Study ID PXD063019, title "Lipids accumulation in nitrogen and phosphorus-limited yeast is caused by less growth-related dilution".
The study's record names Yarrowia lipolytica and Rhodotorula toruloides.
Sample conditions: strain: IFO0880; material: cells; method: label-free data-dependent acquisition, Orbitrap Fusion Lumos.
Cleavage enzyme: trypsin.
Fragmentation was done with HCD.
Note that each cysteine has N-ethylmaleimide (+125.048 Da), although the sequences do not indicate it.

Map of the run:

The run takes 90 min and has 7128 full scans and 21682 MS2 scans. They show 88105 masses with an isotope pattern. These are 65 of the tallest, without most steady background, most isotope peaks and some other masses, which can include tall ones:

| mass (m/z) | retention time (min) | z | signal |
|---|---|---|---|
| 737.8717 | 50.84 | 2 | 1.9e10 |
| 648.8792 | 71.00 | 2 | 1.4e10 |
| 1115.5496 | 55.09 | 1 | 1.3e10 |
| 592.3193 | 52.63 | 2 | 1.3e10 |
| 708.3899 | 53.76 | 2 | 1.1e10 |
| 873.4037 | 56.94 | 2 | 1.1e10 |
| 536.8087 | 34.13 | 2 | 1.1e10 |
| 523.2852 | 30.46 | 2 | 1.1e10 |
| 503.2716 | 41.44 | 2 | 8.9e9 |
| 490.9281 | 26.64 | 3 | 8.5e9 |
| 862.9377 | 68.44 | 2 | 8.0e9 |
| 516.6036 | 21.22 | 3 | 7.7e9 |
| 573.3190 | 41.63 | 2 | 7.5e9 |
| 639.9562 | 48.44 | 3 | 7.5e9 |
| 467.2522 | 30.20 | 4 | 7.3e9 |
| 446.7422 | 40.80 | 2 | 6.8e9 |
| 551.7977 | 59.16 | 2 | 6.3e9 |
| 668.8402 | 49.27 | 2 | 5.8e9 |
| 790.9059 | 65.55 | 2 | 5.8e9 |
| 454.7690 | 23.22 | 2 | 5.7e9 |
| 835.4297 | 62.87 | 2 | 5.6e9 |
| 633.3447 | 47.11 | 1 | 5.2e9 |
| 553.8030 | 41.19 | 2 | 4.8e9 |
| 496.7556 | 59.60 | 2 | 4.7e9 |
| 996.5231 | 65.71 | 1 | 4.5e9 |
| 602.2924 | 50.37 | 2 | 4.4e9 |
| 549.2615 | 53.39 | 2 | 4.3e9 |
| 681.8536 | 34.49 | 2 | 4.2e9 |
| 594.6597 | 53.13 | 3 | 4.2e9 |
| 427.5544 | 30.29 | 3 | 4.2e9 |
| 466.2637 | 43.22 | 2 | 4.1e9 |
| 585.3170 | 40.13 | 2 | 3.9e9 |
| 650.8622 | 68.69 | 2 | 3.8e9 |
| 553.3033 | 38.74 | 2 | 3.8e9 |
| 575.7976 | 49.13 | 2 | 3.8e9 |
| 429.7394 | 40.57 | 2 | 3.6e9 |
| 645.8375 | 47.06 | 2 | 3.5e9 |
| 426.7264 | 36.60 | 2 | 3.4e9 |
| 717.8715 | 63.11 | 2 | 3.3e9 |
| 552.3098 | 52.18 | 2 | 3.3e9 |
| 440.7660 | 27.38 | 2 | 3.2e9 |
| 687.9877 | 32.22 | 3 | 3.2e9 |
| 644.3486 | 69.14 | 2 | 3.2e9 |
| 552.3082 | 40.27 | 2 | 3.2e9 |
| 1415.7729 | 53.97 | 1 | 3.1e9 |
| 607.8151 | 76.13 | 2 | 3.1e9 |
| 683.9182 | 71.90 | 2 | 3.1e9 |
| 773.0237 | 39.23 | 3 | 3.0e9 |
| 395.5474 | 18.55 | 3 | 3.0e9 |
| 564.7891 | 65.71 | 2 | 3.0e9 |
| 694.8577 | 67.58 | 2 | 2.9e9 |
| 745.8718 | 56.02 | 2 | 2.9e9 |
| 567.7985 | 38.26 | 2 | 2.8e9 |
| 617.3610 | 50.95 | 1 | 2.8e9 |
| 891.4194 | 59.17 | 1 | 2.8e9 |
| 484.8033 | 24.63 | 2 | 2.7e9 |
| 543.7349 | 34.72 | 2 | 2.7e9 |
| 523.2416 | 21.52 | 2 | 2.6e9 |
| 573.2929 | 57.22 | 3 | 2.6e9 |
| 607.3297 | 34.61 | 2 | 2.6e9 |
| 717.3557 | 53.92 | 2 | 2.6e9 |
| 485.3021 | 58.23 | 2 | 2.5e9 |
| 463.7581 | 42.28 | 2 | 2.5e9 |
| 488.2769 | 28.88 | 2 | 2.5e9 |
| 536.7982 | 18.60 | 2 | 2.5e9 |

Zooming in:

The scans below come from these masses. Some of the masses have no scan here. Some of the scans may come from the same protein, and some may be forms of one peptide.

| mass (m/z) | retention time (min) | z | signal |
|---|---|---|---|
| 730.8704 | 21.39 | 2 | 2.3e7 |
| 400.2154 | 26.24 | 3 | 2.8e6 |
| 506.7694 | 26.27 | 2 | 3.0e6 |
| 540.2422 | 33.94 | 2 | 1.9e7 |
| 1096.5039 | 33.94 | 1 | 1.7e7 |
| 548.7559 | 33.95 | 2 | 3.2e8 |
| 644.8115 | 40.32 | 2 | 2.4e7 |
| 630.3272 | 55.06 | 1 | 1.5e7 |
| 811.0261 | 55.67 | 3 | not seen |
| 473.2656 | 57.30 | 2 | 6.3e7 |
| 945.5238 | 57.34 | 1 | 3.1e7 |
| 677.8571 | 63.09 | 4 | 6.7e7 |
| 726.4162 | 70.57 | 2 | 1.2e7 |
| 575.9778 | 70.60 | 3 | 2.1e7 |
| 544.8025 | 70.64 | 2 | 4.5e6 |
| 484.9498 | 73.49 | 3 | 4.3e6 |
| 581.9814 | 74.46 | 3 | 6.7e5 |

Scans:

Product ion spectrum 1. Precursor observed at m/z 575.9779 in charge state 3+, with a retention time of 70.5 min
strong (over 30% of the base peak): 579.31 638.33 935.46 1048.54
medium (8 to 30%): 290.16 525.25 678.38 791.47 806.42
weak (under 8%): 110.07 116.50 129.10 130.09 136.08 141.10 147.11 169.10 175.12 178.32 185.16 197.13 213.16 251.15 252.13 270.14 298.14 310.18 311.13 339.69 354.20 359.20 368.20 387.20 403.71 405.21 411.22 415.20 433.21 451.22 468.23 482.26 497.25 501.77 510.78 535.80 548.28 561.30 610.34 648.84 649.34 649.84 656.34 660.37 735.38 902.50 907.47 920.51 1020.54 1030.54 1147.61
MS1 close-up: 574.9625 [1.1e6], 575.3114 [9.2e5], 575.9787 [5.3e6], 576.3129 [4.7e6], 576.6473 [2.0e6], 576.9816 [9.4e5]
Peptide: [Glu->pyro-Glu]-EYLHLPAEIVPATYK
Posterior probability: 70%
Lower-ranked matches: other (prob. 30%)
What each peak is: {"147.11": "y1", "310.18": "y2", "411.22": "y3", "482.26": "y4", "579.31": "y5", "290.16": "y5²⁺", "678.38": "y6", "339.69": "y6²⁺", "791.47": "y7", "920.51": "y8", "525.25": "b4", "638.33": "b5", "735.38": "b6", "368.20": "b6²⁺", "806.42": "b7", "403.71": "b7²⁺", "935.46": "b8", "468.23": "b8²⁺", "1048.54": "b9", "1147.61": "b10", "129.10": "y1-H2O", "130.09": "y1-NH3", "561.30": "y5-H2O", "660.37": "y6-H2O", "902.50": "y8-H2O", "535.80": "y10-H2O²⁺", "1030.54": "b9-H2O", "497.25": "a4", "610.34": "a5", "907.47": "a8", "141.10": "int PA-CO", "169.10": "int PA", "185.16": "int IV-CO", "197.13": "int VP", "213.16": "int IV", "251.15": "int LH", "252.13": "int PAT-H2O", "270.14": "int PAT", "298.14": "int PAE", "433.21": "int PATY", "110.07": "imm(H)", "136.08": "imm(Y)"}

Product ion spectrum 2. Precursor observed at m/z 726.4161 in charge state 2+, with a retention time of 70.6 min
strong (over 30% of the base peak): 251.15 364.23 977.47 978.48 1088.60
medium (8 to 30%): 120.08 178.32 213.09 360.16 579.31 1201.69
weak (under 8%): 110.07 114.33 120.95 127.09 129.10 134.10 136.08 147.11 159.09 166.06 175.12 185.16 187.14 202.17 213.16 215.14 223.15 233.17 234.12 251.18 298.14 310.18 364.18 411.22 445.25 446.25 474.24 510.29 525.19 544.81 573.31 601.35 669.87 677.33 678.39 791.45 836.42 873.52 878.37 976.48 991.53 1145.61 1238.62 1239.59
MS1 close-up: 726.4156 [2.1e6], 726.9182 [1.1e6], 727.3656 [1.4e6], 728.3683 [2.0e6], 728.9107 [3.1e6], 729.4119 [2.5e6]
Peptide: LHLPAEIVPATYK
Posterior probability: 99%
Lower-ranked matches: none
What each peak is: {"147.11": "y1", "310.18": "y2", "411.22": "y3", "579.31": "y5", "678.39": "y6", "991.53": "y9", "1088.60": "y10", "544.81": "y10²⁺", "1201.69": "y11", "601.35": "y11²⁺", "669.87": "y12²⁺", "251.15": "b2", "364.23": "b3", "873.52": "b8", "129.10": "y1-H2O", "223.15": "a2", "185.16": "int IV-CO", "213.16": "int IV", "298.14": "int PAE", "510.29": "int PAEIV", "110.07": "imm(H)", "136.08": "imm(Y)"}

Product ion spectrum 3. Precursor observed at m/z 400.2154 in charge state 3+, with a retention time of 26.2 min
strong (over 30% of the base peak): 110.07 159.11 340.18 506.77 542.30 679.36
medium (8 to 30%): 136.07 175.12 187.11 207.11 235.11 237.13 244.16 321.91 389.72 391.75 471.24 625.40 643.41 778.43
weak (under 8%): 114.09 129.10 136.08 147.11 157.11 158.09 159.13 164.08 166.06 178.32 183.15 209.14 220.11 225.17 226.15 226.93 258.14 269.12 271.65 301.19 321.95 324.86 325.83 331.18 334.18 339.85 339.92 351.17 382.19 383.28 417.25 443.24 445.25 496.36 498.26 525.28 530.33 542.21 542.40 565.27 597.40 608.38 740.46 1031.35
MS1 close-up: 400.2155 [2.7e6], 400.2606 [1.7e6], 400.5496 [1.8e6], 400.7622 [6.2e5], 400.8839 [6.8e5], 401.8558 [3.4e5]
Peptide: SVAYVHPNGVR
Posterior probability: 99%
Lower-ranked matches: none
What each peak is: {"175.12": "y1", "445.25": "y4", "542.30": "y5", "271.65": "y5²⁺", "679.36": "y6", "340.18": "y6²⁺", "778.43": "y7", "389.72": "y7²⁺", "506.77": "y9²⁺", "187.11": "b2", "258.14": "b3", "157.11": "y1-H2O", "158.09": "y1-NH3", "525.28": "y5-NH3", "498.26": "y9-NH3²⁺", "159.11": "a2", "207.11": "int AY-CO", "209.14": "int VH-CO", "235.11": "int AY", "237.13": "int VH", "269.12": "int PNG", "334.18": "int VAY", "110.07": "imm(H)", "136.07": "imm(Y)"}

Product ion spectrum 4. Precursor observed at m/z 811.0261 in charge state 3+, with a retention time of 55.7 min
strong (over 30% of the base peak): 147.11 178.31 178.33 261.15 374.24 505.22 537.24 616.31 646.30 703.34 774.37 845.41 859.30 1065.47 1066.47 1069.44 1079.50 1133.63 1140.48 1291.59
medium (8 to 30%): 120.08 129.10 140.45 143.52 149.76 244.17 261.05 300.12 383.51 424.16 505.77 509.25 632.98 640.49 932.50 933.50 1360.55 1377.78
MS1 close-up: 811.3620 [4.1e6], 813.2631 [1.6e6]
Peptide: AMGEHDAM[Oxidation]PLAPDSFAASPGESAR
Posterior probability: 60%
Lower-ranked matches: AM[Oxidation]GEHDAMPLAPDSFAASPGESAR (prob. 30%)
What each peak is (first sequence): {"616.31": "y6", "703.34": "y7", "774.37": "y8", "845.41": "y9", "1079.50": "y11", "1291.59": "y13", "646.30": "y13²⁺", "859.30": "b8", "1069.44": "b10", "1140.48": "b11", "300.12": "int PDS", "120.08": "imm(F)"}

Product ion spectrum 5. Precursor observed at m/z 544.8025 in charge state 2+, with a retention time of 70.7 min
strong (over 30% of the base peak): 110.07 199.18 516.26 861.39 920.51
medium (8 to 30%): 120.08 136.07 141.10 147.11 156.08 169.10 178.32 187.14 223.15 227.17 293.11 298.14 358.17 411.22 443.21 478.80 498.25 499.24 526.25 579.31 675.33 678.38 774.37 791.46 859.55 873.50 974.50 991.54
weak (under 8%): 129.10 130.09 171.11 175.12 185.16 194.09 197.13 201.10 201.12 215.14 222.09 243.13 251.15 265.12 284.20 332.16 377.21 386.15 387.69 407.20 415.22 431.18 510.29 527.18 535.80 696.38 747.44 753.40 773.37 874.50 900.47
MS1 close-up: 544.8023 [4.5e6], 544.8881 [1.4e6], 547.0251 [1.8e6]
Compared with scan 2, this peptide measures about 363.23 Da lighter. Recurring here: scan 2's y1, y5 and y9. Shifted by that mass: that scan's b8 to 510.29 (b5 here).
Peptide: PAEIVPATYK
Posterior probability: 99%
Lower-ranked matches: none
What each peak is: {"147.11": "y1", "579.31": "y5", "791.46": "y7", "920.51": "y8", "991.54": "y9", "169.10": "b2", "298.14": "b3", "411.22": "b4", "510.29": "b5", "678.38": "b7", "129.10": "y1-H2O", "130.09": "y1-NH3", "141.10": "a2", "535.80": "prec-H2O²⁺", "136.07": "imm(Y)"}

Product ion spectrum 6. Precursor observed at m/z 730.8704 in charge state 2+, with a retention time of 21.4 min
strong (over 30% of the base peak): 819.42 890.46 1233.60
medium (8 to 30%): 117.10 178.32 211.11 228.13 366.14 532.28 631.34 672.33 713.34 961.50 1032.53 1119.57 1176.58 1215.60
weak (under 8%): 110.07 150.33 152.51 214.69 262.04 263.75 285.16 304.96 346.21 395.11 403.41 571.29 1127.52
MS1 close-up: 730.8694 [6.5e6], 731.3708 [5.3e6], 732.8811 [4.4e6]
Peptide: VQGGSAAASTVGEQAK
Posterior probability: 99%
Lower-ranked matches: none
What each peak is: {"346.21": "y3", "532.28": "y5", "631.34": "y6", "819.42": "y8", "890.46": "y9", "961.50": "y10", "1032.53": "y11", "1119.57": "y12", "1176.58": "y13", "1233.60": "y14", "228.13": "b2", "285.16": "b3", "571.29": "b7", "1215.60": "y14-H2O", "672.33": "y15-H2O²⁺", "211.11": "b2-NH3"}

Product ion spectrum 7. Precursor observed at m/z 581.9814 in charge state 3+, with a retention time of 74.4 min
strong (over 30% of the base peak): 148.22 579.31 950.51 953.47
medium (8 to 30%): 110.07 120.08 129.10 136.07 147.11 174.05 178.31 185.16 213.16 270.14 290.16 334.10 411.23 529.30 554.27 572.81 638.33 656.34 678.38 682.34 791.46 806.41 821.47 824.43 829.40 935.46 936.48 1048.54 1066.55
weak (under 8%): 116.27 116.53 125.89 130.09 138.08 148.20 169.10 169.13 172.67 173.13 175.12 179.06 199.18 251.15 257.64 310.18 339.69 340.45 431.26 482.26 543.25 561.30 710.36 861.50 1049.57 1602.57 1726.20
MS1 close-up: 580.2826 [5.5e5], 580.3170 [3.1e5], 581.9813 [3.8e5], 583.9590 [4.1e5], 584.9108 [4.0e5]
Against scan 2, this peptide measures about 292.10 Da heavier. Recurring here: that scan's y1, y2, y3, y5 and y6. Shifted by that mass: that scan's b2 to 543.25 (b4 here), b3 to 656.34 (b5 here).
Peptide: EYLHLPAEIVPATYK
Posterior probability: 99%
Lower-ranked matches: none
What each peak is: {"147.11": "y1", "310.18": "y2", "411.23": "y3", "482.26": "y4", "579.31": "y5", "290.16": "y5²⁺", "678.38": "y6", "339.69": "y6²⁺", "791.46": "y7", "543.25": "b4", "656.34": "b5", "824.43": "b7", "953.47": "b8", "1066.55": "b9", "129.10": "y1-H2O", "130.09": "y1-NH3", "561.30": "y5-H2O", "638.33": "b5-H2O", "806.41": "b7-H2O", "935.46": "b8-H2O", "1048.54": "b9-H2O", "169.10": "int PA", "185.16": "int IV-CO", "213.16": "int IV", "251.15": "int LH", "270.14": "int PAT", "110.07": "imm(H)", "136.07": "imm(Y)"}

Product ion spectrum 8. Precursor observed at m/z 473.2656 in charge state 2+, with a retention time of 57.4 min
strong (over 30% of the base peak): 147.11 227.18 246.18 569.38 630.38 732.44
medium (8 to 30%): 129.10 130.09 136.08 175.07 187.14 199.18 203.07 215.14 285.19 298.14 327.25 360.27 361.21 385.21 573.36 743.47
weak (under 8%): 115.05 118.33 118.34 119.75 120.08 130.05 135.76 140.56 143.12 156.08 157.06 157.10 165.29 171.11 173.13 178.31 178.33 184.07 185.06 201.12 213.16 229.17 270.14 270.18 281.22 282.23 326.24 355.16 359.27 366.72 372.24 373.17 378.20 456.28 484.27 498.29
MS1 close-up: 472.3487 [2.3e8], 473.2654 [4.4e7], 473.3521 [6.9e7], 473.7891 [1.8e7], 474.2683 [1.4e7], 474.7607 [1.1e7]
Peptide: DSLGVLDVK
Posterior probability: 99%
Lower-ranked matches: none
What each peak is: {"147.11": "y1", "246.18": "y2", "361.21": "y3", "573.36": "y5", "630.38": "y6", "743.47": "y7", "372.24": "y7²⁺", "203.07": "b2", "373.17": "b4", "129.10": "y1-H2O", "130.09": "y1-NH3", "456.28": "y4-H2O", "185.06": "b2-H2O", "298.14": "b3-H2O", "355.16": "b4-H2O", "175.07": "a2", "143.12": "int LG-CO", "157.10": "int GV", "171.11": "int LG", "173.13": "int SL-CO", "201.12": "int SL", "213.16": "int VL", "270.18": "int LGV", "385.21": "int GVLD"}

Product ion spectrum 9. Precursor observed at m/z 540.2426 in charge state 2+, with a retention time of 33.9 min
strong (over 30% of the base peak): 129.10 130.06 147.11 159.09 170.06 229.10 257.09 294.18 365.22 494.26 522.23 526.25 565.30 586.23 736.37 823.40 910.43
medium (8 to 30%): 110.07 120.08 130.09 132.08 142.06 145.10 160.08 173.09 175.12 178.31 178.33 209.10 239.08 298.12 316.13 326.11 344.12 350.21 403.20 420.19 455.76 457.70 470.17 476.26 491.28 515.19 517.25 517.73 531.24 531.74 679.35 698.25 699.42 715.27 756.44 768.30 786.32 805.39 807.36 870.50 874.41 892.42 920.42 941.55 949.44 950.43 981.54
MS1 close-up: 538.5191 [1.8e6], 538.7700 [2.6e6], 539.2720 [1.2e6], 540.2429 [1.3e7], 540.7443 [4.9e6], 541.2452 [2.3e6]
Peptide: not identified

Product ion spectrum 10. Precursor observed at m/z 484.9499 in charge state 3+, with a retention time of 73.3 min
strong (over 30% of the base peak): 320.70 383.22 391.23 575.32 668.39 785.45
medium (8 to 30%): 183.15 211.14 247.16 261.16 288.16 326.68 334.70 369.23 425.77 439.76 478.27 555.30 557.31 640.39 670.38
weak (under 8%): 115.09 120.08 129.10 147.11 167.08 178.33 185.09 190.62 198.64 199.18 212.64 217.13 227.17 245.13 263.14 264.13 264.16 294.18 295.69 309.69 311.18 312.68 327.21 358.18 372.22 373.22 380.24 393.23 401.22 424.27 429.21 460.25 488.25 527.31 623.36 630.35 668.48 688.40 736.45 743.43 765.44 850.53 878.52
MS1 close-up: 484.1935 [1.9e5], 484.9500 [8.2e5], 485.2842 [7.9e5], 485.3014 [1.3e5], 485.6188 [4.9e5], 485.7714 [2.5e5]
Peptide: LGRPPFPIPSPFK
Posterior probability: 99%
Lower-ranked matches: none
What each peak is: {"147.11": "y1", "294.18": "y2", "391.23": "y3", "478.27": "y4", "575.32": "y5", "288.16": "y5²⁺", "688.40": "y6", "785.45": "y7", "393.23": "y7²⁺", "670.38": "y12²⁺", "327.21": "b3", "424.27": "b4", "212.64": "b4²⁺", "261.16": "b5²⁺", "668.39": "b6", "334.70": "b6²⁺", "765.44": "b7", "383.22": "b7²⁺", "878.52": "b8", "439.76": "b8²⁺", "129.10": "y1-H2O", "373.22": "y3-H2O", "460.25": "y4-H2O", "557.31": "y5-H2O", "555.30": "y10-NH3²⁺", "640.39": "a6", "850.53": "a8", "167.08": "int PS-H2O", "183.15": "int PI-CO", "185.09": "int PS", "211.14": "int PI", "217.13": "int PF-CO", "245.13": "int PF", "311.18": "int GRP", "429.21": "int PSPF", "120.08": "imm(F)"}

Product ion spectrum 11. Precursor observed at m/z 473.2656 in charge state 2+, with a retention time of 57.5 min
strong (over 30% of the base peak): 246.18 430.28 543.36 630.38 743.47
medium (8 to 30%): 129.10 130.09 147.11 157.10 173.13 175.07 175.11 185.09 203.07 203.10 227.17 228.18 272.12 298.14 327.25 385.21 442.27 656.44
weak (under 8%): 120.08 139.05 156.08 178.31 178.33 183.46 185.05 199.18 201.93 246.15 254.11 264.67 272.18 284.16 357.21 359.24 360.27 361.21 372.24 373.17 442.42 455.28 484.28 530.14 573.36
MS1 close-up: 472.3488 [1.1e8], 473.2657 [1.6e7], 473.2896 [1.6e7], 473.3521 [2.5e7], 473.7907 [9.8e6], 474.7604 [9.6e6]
Same precursor as scan 8 and at about the same time. Recurring here: scan 8's b4, y1, y2, y3, y5, y6, y7 and y7²⁺.
Peptide: DSLGVLDVK
Posterior probability: 99%
Lower-ranked matches: none
What each peak is: {"147.11": "y1", "246.18": "y2", "361.21": "y3", "573.36": "y5", "630.38": "y6", "743.47": "y7", "372.24": "y7²⁺", "203.07": "b2", "373.17": "b4", "129.10": "y1-H2O", "130.09": "y1-NH3", "185.05": "b2-H2O", "298.14": "b3-H2O", "175.07": "a2", "157.10": "int GV", "357.21": "int SLGV", "385.21": "int GVLD"}

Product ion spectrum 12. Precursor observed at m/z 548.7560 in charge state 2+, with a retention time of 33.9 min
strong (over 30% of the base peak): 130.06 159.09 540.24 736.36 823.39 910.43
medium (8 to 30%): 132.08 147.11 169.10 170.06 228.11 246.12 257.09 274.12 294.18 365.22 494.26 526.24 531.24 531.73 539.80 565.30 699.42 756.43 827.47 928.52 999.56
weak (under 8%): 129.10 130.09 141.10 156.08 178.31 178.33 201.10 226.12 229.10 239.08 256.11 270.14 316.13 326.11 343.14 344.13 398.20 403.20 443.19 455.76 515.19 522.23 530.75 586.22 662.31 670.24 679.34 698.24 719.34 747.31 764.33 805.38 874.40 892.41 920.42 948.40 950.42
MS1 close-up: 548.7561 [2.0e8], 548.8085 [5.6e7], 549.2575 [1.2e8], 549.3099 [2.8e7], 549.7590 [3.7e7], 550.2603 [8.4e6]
Peptide: WSSGNAEAFK
Posterior probability: 99%
Lower-ranked matches: none
What each peak is: {"147.11": "y1", "294.18": "y2", "365.22": "y3", "494.26": "y4", "565.30": "y5", "679.34": "y6", "736.36": "y7", "823.39": "y8", "910.43": "y9", "274.12": "b2", "129.10": "y1-H2O", "130.09": "y1-NH3", "662.31": "y6-NH3", "719.34": "y7-NH3", "805.38": "y8-H2O", "403.20": "y8-H2O²⁺", "892.41": "y9-H2O", "256.11": "b2-H2O", "343.14": "b3-H2O", "515.19": "b5-NH3", "586.22": "b6-NH3", "246.12": "a2", "540.24": "prec-NH3²⁺", "159.09": "imm(W)"}

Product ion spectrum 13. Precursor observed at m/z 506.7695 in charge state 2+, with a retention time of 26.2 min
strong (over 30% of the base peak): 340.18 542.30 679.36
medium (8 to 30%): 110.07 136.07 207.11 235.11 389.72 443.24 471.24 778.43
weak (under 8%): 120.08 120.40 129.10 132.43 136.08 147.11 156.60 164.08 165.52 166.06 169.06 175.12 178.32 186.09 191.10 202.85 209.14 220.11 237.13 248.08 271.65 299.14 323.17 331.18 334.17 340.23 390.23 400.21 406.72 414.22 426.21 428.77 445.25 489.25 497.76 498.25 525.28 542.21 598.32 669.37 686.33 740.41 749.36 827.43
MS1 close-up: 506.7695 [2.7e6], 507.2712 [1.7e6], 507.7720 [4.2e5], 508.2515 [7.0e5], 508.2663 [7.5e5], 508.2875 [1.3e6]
Relative to scan 3, the neutral mass is about 186.10 Da lighter. The peaks in common include that scan's y1, y4, y5, y5²⁺, y6, y6²⁺, y7 and y7²⁺.
Peptide: AYVHPNGVR
Posterior probability: 99%
Lower-ranked matches: none
What each peak is: {"175.12": "y1", "445.25": "y4", "542.30": "y5", "271.65": "y5²⁺", "679.36": "y6", "340.18": "y6²⁺", "778.43": "y7", "389.72": "y7²⁺", "235.11": "b2", "334.17": "b3", "471.24": "b4", "525.28": "y5-NH3", "207.11": "a2", "443.24": "a4", "497.76": "prec-H2O²⁺", "498.25": "prec-NH3²⁺", "209.14": "int VH-CO", "237.13": "int VH", "110.07": "imm(H)", "136.07": "imm(Y)"}

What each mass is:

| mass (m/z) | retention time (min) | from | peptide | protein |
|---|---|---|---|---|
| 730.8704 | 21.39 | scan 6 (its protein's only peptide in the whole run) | VQGGSAAASTVGEQAK | Gamma-aminobutyric acid transporter (A0A2T0AAM1) (rests on one peptide) |
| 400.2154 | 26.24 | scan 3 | SVAYVHPNGVR | Ribosome biogenesis protein ERB1 (A0A0K3CPA1) |
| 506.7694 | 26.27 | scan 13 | AYVHPNGVR | Ribosome biogenesis protein ERB1 (A0A0K3CPA1) |
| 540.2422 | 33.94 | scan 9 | unknown | - |
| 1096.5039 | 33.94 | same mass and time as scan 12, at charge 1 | WSSGNAEAFK | Small ribosomal subunit protein mS29 (A0A2T0A3E7) |
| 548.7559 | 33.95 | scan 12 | WSSGNAEAFK | Small ribosomal subunit protein mS29 (A0A2T0A3E7) |
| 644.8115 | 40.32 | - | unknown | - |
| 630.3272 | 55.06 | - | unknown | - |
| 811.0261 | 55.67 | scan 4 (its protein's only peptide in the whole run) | AMGEHDAM[Oxidation]PLAPDSFAASPGESAR (site uncertain) | BY PROTMAP: gi|472586608|gb|EMS24127.1| C6 transcription factor [Rhodosporidium toruloides NP11] gi|647398017|emb|CDR41567.1| RHTO0S06e03004g1_1 [Rhodosporidium toruloides] (A0A0K3C8E8) (rests on one peptide) |
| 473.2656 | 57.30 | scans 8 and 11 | DSLGVLDVK | Ribosome biogenesis protein ERB1 (A0A0K3CPA1) |
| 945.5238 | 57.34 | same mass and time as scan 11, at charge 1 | DSLGVLDVK | Ribosome biogenesis protein ERB1 (A0A0K3CPA1) |
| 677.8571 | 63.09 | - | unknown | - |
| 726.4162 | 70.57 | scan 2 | LHLPAEIVPATYK | BY PROTMAP: gi|472588454|gb|EMS25926.1| 40S ribosomal protein s10 [Rhodosporidium toruloides NP11] gi|647396246|emb|CDR38270.1| RHTO0S03e07228g1_1 [Rhodosporidium toruloides] (A0A0K3C7U8) |
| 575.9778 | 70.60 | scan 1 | [Glu->pyro-Glu]-EYLHLPAEIVPATYK (uncertain) | BY PROTMAP: gi|472588454|gb|EMS25926.1| 40S ribosomal protein s10 [Rhodosporidium toruloides NP11] gi|647396246|emb|CDR38270.1| RHTO0S03e07228g1_1 [Rhodosporidium toruloides] (A0A0K3C7U8), if the peptide is right |
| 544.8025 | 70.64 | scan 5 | PAEIVPATYK | BY PROTMAP: gi|472588454|gb|EMS25926.1| 40S ribosomal protein s10 [Rhodosporidium toruloides NP11] gi|647396246|emb|CDR38270.1| RHTO0S03e07228g1_1 [Rhodosporidium toruloides] (A0A0K3C7U8) |
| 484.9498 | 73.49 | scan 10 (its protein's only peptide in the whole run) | LGRPPFPIPSPFK | Cryptochrome DASH (A0A0K3CA16) (rests on one peptide) |
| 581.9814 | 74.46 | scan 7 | EYLHLPAEIVPATYK | BY PROTMAP: gi|472588454|gb|EMS25926.1| 40S ribosomal protein s10 [Rhodosporidium toruloides NP11] gi|647396246|emb|CDR38270.1| RHTO0S03e07228g1_1 [Rhodosporidium toruloides] (A0A0K3C7U8) |

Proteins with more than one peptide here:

- Scans 2, 5 and 7: 3 peptides of BY PROTMAP: gi|472588454|gb|EMS25926.1| 40S ribosomal protein s10 [Rhodosporidium toruloides NP11] gi|647396246|emb|CDR38270.1| RHTO0S03e07228g1_1 [Rhodosporidium toruloides] (FGENESH: predicted gene_1.568, A0A0K3C7U8). These scans cover residues 78-92 of its 151 residues. Scan 1 may belong here too.
- Scans 3, 8, 11 and 13: 3 peptides of Ribosome biogenesis protein ERB1 (FGENESH: predicted gene_12.301, A0A0K3CPA1). These scans cover residues 506-516 and 835-843 of its 865 residues.